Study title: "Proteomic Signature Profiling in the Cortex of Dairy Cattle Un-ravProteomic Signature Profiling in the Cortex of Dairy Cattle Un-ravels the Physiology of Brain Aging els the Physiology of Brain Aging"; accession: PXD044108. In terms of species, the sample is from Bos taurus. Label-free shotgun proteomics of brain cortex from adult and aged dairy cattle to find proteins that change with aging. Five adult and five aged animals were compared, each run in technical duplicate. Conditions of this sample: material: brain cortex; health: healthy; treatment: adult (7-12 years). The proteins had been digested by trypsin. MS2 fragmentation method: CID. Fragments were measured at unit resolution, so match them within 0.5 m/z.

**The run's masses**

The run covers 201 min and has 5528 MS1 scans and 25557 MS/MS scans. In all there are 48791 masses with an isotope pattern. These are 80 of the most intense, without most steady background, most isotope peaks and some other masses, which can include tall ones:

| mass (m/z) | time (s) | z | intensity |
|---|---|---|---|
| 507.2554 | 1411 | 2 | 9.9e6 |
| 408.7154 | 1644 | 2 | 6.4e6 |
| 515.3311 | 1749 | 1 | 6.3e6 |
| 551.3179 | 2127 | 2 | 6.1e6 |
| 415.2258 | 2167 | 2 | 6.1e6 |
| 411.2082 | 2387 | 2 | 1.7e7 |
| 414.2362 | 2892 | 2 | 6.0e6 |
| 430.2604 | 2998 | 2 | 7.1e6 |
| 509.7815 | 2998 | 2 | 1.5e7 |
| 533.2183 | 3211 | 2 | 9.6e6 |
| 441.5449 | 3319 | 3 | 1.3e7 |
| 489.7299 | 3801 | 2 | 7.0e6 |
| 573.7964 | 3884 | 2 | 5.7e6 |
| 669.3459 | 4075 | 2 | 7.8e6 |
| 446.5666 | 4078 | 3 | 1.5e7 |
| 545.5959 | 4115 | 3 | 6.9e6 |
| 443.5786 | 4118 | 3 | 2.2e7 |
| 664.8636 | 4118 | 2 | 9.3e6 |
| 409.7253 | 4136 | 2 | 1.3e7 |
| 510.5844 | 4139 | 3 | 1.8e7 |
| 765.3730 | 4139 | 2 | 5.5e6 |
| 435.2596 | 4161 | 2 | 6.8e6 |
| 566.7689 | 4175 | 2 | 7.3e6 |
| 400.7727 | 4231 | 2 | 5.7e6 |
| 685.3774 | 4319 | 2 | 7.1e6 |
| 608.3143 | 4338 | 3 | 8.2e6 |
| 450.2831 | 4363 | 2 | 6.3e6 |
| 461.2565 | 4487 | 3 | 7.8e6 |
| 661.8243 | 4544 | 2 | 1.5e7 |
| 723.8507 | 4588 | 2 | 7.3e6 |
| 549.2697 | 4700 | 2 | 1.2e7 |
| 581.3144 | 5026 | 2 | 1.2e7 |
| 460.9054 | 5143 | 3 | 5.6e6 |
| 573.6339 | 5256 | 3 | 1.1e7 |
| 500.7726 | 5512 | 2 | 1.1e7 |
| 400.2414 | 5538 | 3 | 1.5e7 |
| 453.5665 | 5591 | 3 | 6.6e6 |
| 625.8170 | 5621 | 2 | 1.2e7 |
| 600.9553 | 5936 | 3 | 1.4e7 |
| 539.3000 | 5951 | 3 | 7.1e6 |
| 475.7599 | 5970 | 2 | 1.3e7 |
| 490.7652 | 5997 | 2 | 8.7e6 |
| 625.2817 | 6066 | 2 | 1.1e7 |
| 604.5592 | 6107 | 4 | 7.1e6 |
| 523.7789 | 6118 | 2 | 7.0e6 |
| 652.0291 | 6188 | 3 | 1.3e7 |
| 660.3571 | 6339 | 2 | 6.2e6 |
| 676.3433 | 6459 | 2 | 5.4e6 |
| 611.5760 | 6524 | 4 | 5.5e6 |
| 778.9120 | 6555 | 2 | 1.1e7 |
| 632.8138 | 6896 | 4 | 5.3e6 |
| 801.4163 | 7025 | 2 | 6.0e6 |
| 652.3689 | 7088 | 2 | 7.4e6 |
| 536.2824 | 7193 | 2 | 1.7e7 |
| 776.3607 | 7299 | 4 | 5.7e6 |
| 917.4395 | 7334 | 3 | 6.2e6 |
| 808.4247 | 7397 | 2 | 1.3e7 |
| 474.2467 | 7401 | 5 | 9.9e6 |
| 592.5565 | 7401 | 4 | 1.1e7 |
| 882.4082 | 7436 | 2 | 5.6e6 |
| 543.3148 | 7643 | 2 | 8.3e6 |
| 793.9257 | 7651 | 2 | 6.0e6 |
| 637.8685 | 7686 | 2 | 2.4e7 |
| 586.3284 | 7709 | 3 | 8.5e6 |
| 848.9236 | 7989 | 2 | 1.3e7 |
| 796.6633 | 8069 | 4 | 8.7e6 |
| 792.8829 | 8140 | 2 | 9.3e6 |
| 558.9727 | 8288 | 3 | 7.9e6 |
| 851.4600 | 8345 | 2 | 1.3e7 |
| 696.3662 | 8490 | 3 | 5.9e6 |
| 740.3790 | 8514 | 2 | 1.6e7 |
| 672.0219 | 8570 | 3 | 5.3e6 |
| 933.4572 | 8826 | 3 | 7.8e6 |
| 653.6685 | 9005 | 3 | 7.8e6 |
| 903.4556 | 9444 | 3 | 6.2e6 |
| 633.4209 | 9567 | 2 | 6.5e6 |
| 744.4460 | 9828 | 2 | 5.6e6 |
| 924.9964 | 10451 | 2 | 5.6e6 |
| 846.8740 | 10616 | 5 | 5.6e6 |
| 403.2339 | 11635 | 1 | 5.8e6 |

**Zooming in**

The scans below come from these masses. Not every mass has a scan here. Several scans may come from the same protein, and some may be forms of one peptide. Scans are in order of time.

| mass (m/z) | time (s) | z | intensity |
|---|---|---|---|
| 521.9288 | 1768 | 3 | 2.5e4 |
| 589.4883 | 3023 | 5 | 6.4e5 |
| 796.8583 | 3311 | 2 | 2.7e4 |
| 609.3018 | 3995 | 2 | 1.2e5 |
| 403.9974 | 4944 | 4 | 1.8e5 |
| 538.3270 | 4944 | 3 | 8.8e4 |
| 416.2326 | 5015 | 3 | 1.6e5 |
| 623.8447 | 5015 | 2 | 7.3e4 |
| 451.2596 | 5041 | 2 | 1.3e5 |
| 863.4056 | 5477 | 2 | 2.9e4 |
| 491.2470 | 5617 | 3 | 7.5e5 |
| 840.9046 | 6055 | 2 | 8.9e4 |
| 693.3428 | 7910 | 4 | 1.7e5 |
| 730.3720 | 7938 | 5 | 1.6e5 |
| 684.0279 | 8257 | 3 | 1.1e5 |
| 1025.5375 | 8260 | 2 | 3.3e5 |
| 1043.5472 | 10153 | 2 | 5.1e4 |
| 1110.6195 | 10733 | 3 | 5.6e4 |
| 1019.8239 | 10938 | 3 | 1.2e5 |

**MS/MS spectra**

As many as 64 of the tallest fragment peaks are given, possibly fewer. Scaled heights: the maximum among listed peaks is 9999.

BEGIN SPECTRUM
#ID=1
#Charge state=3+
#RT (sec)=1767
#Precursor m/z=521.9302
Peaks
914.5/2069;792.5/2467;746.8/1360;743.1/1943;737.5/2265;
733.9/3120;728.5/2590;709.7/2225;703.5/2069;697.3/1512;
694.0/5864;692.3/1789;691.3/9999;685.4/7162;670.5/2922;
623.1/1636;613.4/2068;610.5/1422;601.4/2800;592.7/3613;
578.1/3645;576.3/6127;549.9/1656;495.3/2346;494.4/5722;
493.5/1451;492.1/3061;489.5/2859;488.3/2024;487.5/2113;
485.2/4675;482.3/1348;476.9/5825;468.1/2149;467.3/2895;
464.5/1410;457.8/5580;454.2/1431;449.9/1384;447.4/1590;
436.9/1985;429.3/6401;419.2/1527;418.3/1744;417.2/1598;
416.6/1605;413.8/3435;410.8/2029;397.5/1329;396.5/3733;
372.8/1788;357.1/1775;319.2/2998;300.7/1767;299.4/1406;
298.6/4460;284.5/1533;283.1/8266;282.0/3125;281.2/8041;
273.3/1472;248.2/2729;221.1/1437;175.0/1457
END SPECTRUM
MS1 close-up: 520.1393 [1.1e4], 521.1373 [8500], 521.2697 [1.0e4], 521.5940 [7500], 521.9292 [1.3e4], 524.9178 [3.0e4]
Putative IDs: {"ASGKPTAGTTDAGEATK picked at isotope +1": 0.99}
Protein: MAP7 domain containing 2 (MAP7D2, A0AAA9SFZ5)
What each peak is:
691.3,y7
576.3,y6
494.4,b11++
485.2,b11-H2O++
396.5,y8++
319.2,y3
670.5,b8
248.2,y2
436.9,b10++
692.3,y7 isotope
447.4,y9++
610.5,y13++
746.8,y16++

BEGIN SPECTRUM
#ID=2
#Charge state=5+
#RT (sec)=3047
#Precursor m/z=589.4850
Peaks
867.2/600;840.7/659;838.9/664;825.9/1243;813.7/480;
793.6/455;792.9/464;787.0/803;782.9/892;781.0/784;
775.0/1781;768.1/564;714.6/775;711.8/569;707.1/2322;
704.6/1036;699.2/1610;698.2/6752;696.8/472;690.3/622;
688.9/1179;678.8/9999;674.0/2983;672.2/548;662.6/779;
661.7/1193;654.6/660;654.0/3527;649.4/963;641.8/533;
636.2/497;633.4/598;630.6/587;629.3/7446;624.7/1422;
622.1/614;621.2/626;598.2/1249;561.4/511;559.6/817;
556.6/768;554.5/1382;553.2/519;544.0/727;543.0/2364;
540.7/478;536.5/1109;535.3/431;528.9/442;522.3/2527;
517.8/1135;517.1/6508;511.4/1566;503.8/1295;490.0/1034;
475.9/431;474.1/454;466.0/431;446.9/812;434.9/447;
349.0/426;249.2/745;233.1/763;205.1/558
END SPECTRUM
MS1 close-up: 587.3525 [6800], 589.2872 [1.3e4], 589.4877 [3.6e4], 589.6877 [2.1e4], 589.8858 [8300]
Putative IDs: {"TMVVHEKPDDLGRGGN[Deamidated]EESTKTGNAGSR": 0.50, "TMVVHEKPDDLGR[Deamidated]GGNEESTKTGNAGSR": 0.20, "TMVVHEKPDDLGRGGNEESTKTGNAGSR picked at isotope +1": 0.10, "none of these": 0.20}
Protein: Superoxide dismutase [Cu-Zn] (SOD1, P00442), if the peptide is right
What each peak is for the first candidate:
707.1,y21+++
554.5,y11++ or y17-H2O+++
598.2,y18+++
704.6,y14++
490.0,y10++
233.1,b2
205.1,a2
561.4,y6

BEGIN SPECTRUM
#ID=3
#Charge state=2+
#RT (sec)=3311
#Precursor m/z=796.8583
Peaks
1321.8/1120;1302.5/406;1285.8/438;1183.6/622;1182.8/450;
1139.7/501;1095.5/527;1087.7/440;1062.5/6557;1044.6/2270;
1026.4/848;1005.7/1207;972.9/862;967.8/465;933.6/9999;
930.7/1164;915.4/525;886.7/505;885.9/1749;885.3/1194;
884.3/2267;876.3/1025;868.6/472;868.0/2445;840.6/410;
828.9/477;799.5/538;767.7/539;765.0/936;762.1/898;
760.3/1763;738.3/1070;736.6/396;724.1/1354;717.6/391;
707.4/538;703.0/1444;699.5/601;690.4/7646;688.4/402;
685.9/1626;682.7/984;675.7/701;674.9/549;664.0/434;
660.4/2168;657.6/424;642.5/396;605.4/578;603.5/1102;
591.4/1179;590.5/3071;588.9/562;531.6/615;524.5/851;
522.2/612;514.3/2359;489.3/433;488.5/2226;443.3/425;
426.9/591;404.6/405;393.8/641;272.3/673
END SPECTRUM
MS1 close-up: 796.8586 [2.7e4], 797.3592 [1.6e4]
Putative IDs: {"TSENVEGSVSDSEPR": 0.99}
Protein: Reticulon (RTN3, A0AAA9SSQ7)
What each peak is:
933.6,y9
690.4,y6
1062.5,y10
514.3,b5-NH3
1044.6,y10-H2O
488.5,y4
660.4,b6
703.0,y13++
1321.8,b13
603.5,y5
272.3,y2
699.5,b7-H2O
1087.7,b11-H2O
642.5,b6-H2O
717.6,b7

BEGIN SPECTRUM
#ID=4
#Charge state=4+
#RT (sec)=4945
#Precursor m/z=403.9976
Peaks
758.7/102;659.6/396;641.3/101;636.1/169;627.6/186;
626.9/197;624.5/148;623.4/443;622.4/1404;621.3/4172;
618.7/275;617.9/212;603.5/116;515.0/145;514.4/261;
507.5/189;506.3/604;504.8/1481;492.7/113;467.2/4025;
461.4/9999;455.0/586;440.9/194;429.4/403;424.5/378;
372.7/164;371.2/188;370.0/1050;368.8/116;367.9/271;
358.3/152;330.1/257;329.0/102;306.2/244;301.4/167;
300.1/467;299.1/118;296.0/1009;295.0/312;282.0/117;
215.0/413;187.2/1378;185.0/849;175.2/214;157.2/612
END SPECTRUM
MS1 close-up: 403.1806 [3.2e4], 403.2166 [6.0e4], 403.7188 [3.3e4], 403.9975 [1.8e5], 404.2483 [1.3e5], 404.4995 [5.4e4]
Putative IDs: {"TIQDKGIVVGIKVDK": 0.99}
Protein: Fructose-bisphosphate aldolase (ALDOC, A0A3S5ZPB0)
What each peak is:
467.2,y13+++
504.8,y14+++
187.2,a2
370.0,b7-H2O++
506.3,b10++
215.0,b2
429.4,y8++
659.6,y6
424.5,y12+++
514.4,y10++
330.1,y6++
617.9,b12-H2O++

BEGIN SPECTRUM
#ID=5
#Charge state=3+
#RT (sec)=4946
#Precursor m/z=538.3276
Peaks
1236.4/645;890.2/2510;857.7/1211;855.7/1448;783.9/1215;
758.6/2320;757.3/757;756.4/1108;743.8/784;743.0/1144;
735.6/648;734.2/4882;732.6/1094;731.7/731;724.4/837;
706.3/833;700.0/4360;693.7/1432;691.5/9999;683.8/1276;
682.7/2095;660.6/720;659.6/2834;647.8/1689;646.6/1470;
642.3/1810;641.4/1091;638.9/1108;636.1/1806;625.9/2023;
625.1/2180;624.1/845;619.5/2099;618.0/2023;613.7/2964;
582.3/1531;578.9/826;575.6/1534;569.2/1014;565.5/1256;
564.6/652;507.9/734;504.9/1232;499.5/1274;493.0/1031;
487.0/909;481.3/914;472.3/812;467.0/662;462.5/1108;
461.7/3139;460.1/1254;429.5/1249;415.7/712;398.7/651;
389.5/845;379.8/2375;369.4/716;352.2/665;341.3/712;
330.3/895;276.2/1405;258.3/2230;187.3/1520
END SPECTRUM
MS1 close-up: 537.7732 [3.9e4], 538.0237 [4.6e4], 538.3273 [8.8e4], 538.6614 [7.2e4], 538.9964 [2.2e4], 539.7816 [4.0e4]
Putative IDs: {"TIQDKGIVVGIKVDK": 0.90}
Protein: Fructose-bisphosphate aldolase (ALDOC, A0A3S5ZPB0)
What each peak is:
734.2,b14++
700.0,y13++
659.6,y6
379.8,y7++
758.6,y7
636.1,y12++
187.3,a2
855.7,b8
429.5,y8++
857.7,y8
756.4,b7 or y14++
472.3,y4-NH3
660.6,y6 isotope

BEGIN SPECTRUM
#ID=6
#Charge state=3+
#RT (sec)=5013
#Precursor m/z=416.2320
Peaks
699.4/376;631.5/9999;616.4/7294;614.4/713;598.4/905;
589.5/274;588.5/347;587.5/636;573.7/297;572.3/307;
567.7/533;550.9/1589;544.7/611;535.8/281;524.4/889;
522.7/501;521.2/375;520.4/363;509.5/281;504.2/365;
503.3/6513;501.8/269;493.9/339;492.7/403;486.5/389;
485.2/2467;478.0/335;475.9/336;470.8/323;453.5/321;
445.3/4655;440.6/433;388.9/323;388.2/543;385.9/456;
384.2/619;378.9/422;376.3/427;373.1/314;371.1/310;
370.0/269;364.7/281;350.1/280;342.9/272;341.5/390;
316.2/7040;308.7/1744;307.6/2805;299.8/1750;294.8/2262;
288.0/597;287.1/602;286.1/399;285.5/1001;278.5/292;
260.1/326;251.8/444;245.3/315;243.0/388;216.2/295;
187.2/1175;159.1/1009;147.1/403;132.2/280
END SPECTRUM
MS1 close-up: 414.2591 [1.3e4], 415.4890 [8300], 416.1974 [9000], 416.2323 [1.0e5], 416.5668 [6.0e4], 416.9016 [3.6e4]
Putative IDs: {"LMEELKDQLK": 0.95}
Protein: Uveal autoantigen with coiled-coil domains and ankyrin repeats protein (UACA, Q8HYY4)
What each peak is:
631.5,y5
616.4,b5
316.2,y5++
503.3,y4 or b4
299.8,b5-H2O++
550.9,b9++
598.4,b5-H2O
147.1,y1
245.3,b2

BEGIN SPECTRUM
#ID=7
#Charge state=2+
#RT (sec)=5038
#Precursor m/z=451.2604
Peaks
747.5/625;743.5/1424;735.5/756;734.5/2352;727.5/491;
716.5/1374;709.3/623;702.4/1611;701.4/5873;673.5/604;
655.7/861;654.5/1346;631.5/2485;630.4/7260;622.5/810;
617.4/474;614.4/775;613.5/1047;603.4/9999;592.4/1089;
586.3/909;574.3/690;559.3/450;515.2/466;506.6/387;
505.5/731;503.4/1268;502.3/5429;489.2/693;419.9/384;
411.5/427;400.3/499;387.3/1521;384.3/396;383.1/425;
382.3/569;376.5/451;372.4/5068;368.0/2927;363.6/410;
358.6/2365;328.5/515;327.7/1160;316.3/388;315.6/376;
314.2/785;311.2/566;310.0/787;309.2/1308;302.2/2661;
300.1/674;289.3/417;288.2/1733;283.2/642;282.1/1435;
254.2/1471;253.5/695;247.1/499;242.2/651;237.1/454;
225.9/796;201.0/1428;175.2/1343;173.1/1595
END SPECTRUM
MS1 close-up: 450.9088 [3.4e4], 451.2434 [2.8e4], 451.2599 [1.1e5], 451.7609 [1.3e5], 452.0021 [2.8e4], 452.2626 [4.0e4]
Putative IDs: {"GTIQDVLR": 0.99}
Protein: AP-2 complex subunit alpha-2 (AP2A2, Q0VCK5)
What each peak is:
630.4,y5
502.3,y4
372.4,y6++
631.5,y5 isotope
288.2,y2
387.3,y3
254.2,b3-H2O
743.5,y6
175.2,y1
503.4,y4 isotope
586.3,a6
709.3,b7-H2O
382.3,b4-H2O
400.3,b4
727.5,b7
515.2,b5
315.6,y5++

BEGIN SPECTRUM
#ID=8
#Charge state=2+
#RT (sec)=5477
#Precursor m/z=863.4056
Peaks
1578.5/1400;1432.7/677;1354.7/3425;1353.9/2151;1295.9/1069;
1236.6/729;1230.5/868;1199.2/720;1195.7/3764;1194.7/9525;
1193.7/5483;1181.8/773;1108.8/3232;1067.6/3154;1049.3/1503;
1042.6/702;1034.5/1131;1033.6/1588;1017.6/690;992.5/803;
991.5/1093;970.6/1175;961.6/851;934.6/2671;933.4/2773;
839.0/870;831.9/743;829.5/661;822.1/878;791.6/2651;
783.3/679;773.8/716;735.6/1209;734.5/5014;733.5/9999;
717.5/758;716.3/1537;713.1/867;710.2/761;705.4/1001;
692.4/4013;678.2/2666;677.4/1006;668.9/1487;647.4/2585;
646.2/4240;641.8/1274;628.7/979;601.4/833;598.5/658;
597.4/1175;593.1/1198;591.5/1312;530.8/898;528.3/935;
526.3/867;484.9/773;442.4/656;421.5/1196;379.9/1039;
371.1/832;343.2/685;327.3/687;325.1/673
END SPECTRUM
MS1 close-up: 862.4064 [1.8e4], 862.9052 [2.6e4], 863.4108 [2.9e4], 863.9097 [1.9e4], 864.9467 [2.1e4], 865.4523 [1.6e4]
Putative IDs: {"AEGIC[Carbamidomethyl]PYSLSPSEASR picked at isotope +2": 0.70, "none of these": 0.30}
Protein: Reticulon (RTN3, A0AAA9SSQ7), if the peptide is right
What each peak is:
733.5,y7
1193.7,y11
734.5,y7 isotope
646.2,y6
933.4,y9
791.6,b7
1353.9,y12
716.3,y7-NH3
597.4,y11++
991.5,b9
677.4,y12++
628.7,b6
371.1,b4
992.5,b9 isotope
717.5,y7-NH3 isotope
343.2,a4
829.5,y8-NH3

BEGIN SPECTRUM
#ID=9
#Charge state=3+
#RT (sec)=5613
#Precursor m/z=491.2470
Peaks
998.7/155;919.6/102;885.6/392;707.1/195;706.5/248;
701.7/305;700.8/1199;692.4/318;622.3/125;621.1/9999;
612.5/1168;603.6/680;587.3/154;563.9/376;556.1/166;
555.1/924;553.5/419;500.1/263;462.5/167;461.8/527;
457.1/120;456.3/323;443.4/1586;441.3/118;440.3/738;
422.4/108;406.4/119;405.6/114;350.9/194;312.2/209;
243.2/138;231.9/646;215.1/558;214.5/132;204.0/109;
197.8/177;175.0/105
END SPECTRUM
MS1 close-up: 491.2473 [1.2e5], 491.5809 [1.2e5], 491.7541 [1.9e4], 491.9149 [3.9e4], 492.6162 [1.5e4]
Putative IDs: {"AC[Carbamidomethyl]NQLGQFLQHR": 0.99}
Protein: AP-2 complex subunit alpha-2 (AP2A2, Q0VCK5)
What each peak is:
621.1,y10++
443.4,y7++
700.8,y11++ or y5
612.5,y10-NH3++
555.1,y9-H2O++
440.3,y3
553.5,y4
885.6,y7
563.9,y9++
456.3,b4-H2O
500.1,y8++
312.2,y2
998.7,y8
457.1,b4-H2O isotope
441.3,y3 isotope
919.6,b8

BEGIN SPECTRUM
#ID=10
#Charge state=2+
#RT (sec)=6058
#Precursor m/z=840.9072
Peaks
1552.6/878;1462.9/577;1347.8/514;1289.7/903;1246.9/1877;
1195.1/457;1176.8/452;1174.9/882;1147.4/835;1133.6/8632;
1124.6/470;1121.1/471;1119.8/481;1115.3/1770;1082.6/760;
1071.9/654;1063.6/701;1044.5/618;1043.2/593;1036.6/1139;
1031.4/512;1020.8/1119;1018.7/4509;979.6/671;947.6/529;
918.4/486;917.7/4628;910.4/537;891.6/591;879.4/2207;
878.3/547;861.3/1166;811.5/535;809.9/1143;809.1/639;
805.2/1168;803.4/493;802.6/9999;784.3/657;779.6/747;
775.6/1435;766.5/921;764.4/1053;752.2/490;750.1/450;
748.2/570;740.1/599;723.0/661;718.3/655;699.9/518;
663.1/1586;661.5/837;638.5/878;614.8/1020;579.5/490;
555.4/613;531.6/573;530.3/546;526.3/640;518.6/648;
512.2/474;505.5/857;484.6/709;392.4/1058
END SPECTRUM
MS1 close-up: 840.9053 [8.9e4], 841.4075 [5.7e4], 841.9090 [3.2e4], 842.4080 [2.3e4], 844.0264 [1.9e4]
Putative IDs: {"MSDTLDTDPSLLGTSK": 0.99}
Protein: Ras-related protein Rab-3B (RAB3B, P10948)
What each peak is:
802.6,y8
1133.6,y11
917.7,y9
1018.7,y10
879.4,b8
1246.9,y12
775.6,y15++
392.4,y4
764.4,b7
766.5,y15-H2O++
1289.7,b12
505.5,y5
1063.6,b10
1462.9,y14
530.3,b5-H2O
1347.8,y13
803.4,y8 isotope

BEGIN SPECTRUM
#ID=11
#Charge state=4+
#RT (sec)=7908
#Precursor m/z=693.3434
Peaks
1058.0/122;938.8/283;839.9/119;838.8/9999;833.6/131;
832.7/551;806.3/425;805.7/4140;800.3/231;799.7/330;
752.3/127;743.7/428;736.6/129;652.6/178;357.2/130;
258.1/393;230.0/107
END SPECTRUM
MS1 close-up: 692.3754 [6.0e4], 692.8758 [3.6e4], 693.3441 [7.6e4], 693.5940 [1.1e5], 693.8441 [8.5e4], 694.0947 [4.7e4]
Putative IDs: {"AWVWNTHADFADEC[Carbamidomethyl]PKQELLAIR": 0.60, "none of these": 0.40}
Protein: Ran-specific GTPase-activating protein (RANBP1, Q3T0M7), if the peptide is right
What each peak is:
838.8,y21+++
805.7,y20+++
743.7,y19+++
258.1,b2
938.8,y16++
357.2,b3

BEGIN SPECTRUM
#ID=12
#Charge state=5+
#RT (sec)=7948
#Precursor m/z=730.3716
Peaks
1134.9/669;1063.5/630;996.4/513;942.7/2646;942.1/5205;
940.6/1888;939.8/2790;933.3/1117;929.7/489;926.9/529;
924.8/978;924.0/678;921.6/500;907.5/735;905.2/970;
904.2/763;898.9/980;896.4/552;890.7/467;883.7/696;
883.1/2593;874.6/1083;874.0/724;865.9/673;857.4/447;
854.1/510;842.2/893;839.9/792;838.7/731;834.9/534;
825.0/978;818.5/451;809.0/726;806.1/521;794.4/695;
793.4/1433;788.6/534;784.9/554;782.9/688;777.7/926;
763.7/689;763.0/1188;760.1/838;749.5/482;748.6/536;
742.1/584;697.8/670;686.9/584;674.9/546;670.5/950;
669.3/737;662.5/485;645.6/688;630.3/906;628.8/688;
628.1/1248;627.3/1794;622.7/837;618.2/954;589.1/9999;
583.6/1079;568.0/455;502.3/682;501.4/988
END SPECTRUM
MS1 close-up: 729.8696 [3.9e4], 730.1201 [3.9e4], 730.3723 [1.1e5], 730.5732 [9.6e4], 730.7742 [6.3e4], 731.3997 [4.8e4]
Putative IDs: {"FNGGGHINHSIFWTNLSPNGGGEPQGELLEAIKR picked at isotope +1": 0.40, "FNGGGHINHSIFWTNLSPN[Deamidated]GGGEPQGELLEAIKR": 0.25, "FN[Deamidated]GGGHINHSIFWTNLSPNGGGEPQGELLEAIKR": 0.15, "FNGGGHINHSIFWTN[Deamidated]LSPNGGGEPQGELLEAIKR": 0.05, "none of these": 0.15}
Protein: Superoxide dismutase [Mn], mitochondrial (SOD2, P41976)
What each peak is for the first candidate:
589.1,y17+++
942.1,b17++
883.1,y17++
627.3,y11++
905.2,y25+++
618.2,y18+++
777.7,y15++
842.2,b15++

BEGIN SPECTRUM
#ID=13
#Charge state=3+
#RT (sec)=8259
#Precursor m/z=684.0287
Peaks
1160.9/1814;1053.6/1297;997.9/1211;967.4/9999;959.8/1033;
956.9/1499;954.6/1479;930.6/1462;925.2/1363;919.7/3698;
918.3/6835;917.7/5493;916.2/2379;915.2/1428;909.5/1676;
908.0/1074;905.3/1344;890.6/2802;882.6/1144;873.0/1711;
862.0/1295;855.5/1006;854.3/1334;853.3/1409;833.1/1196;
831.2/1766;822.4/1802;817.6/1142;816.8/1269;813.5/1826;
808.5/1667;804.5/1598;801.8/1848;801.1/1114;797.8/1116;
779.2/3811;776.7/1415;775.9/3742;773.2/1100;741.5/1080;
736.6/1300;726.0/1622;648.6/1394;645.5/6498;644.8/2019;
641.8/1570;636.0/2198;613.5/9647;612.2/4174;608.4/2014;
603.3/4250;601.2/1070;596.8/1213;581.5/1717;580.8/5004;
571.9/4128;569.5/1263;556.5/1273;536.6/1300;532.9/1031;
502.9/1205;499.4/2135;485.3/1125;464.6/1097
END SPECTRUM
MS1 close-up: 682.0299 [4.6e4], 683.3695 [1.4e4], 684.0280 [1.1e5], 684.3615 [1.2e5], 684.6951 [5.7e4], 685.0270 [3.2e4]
Putative IDs: {"GRLDSGQLGLYPANYVEVV": 0.90}
Protein: Protein kinase C and casein kinase substrate in neurons protein 1 (PACSIN1, A7MBI0)
What each peak is:
967.4,b18++
917.7,b17++
580.8,b11++
571.9,b11-H2O++
890.6,y8
499.4,b10++
608.4,y5
853.3,b16++
1053.6,y9

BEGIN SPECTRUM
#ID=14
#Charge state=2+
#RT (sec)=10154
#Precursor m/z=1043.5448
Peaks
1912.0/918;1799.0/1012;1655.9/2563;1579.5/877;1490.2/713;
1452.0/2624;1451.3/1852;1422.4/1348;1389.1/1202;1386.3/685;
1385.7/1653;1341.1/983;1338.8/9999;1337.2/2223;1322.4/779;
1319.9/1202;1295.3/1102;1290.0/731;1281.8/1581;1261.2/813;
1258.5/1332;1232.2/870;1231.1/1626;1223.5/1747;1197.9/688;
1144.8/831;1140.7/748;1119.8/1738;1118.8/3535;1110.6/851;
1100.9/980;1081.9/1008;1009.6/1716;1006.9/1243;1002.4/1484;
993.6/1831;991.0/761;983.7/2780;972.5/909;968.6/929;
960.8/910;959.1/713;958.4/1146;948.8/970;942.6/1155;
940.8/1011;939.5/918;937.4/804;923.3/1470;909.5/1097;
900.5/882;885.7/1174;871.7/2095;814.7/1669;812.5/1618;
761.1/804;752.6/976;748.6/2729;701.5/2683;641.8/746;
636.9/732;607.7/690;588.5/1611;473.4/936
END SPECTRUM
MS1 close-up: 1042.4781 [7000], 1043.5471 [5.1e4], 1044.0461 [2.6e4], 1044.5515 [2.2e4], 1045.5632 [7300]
Putative IDs: {"LAFVGFLGYC[Carbamidomethyl]SGLIDNAIR": 0.99}
Protein: NADH dehydrogenase [ubiquinone] 1 subunit C2 (NDUFC2, Q02827)
What each peak is:
1338.8,y12
1118.8,y10
748.6,b7
701.5,y6
1452.0,y13
1655.9,y15
871.7,y8
1119.8,y10 isotope
814.7,y7
1385.7,b13
588.5,y5
1281.8,y11
1799.0,b17
473.4,y4
968.6,b9
1912.0,b18
1110.6,b10-H2O
607.7,a6
1197.9,b11-H2O

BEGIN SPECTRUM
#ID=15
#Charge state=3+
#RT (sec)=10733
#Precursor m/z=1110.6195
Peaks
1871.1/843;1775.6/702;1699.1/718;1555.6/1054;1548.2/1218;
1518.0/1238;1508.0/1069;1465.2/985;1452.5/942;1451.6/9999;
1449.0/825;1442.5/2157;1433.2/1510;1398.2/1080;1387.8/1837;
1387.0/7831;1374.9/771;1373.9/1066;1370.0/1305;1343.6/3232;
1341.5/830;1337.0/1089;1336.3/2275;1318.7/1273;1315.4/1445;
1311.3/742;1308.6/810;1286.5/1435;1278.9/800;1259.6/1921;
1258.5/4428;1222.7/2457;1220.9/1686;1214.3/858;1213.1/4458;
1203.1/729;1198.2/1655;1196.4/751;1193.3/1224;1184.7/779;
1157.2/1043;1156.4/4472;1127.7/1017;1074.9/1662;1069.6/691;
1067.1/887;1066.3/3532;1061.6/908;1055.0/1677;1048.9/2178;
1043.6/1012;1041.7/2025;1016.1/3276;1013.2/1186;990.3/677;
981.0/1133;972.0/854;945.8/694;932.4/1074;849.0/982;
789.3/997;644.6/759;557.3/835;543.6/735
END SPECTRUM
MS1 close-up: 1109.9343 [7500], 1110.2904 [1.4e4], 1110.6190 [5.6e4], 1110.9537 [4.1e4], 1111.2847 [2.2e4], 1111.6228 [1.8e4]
Putative IDs: {"SLNIESNFITGAGILALVEALKENDTLIEIK picked at isotope +1": 0.85, "none of these": 0.15}
Protein: Tropomodulin 2 (TMOD2, A0AAA9S6S8)
What each peak is:
1451.6,y27++
1387.0,y12
1156.4,y22++
1213.1,y23++
1343.6,y25++
1442.5,y27-H2O++
1041.7,y19++
1387.8,y12 isotope
1074.9,y9
1286.5,y24++
1370.0,y12-NH3
1013.2,y18++
1508.0,y28++
849.0,b17-H2O++
972.0,b19++
557.3,b5
644.6,b6
945.8,y8

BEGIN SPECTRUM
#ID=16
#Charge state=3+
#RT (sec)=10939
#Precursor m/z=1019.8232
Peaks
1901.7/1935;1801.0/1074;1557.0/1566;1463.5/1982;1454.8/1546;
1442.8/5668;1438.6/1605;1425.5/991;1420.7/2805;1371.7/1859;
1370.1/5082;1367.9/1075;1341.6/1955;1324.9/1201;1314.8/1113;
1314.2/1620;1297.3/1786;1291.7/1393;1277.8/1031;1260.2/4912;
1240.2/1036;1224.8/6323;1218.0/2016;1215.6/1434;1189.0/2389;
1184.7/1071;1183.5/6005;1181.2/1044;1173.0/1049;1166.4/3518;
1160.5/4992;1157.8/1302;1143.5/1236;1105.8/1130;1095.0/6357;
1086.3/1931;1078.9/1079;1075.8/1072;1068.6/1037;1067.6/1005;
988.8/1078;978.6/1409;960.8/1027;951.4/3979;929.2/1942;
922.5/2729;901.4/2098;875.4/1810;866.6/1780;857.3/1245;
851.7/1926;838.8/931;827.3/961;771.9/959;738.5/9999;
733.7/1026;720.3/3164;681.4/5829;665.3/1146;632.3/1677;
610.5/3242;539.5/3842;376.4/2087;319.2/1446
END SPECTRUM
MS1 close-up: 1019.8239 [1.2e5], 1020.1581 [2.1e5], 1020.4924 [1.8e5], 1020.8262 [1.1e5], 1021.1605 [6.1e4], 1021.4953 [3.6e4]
Putative IDs: {"NGPEYASFFAVMGASAAMVFSALGAAYGTAK": 0.99}
Protein: V-type proton ATPase 16 kDa proteolipid subunit c (ATP6V0C, P23956)
What each peak is:
738.5,y8
1095.0,b22-H2O++
1224.8,b25++
1183.5,b11
681.4,y7
1442.8,b14
1370.1,b28++
1160.5,b23++
1260.2,b26++
951.4,b19++
539.5,y5
610.5,y6
1420.7,b29++
922.5,y10
1189.0,b24++
376.4,y4
1463.5,y30-H2O++
1341.6,b27++
929.2,y20-H2O++
851.7,y9
1371.7,b13
866.6,b8
632.3,b6
319.2,y3
1215.6,b25-H2O++
978.6,y21-H2O++
1314.8,b12
1068.6,b21++
1240.2,y26-H2O++
1067.6,b10-NH3

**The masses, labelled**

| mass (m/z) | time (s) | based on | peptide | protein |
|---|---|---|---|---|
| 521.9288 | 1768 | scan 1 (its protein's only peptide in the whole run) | ASGKPTAGTTDAGEATK picked at isotope +1 | MAP7D2 (rests on one peptide) |
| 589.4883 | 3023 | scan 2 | TMVVHEKPDDLGRGGN[Deamidated]EESTKTGNAGSR (only a guess) | SOD1, if the peptide is right |
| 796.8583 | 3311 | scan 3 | TSENVEGSVSDSEPR | RTN3 |
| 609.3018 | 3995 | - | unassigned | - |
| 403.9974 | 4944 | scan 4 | TIQDKGIVVGIKVDK | ALDOC |
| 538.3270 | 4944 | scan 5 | TIQDKGIVVGIKVDK | ALDOC |
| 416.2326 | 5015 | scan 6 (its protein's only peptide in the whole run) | LMEELKDQLK | UACA (rests on one peptide) |
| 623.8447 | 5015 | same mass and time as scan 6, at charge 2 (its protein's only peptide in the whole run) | LMEELKDQLK | UACA (rests on one peptide) |
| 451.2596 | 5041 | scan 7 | GTIQDVLR | AP2A2 |
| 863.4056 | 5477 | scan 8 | AEGIC[Carbamidomethyl]PYSLSPSEASR picked at isotope +2 (uncertain) | RTN3, if the peptide is right |
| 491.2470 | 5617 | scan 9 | AC[Carbamidomethyl]NQLGQFLQHR | AP2A2 |
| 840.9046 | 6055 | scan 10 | MSDTLDTDPSLLGTSK | RAB3B |
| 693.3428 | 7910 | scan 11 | AWVWNTHADFADEC[Carbamidomethyl]PKQELLAIR (uncertain) | RANBP1, if the peptide is right |
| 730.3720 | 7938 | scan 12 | FNGGGHINHSIFWTNLSPNGGGEPQGELLEAIKR picked at isotope +1 (uncertain) | SOD2 |
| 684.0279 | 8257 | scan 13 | GRLDSGQLGLYPANYVEVV | PACSIN1 |
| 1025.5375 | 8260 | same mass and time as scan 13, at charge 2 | GRLDSGQLGLYPANYVEVV | PACSIN1 |
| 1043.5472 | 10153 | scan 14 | LAFVGFLGYC[Carbamidomethyl]SGLIDNAIR | NDUFC2 |
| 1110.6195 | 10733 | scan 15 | SLNIESNFITGAGILALVEALKENDTLIEIK picked at isotope +1 | TMOD2 |
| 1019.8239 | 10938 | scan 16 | NGPEYASFFAVMGASAAMVFSALGAAYGTAK | ATP6V0C |

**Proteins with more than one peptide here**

- Scans 7 and 9: 2 peptides of AP-2 complex subunit alpha-2 (AP2A2, Q0VCK5). These scans cover residues 330-341 and 557-564 of its 938 residues.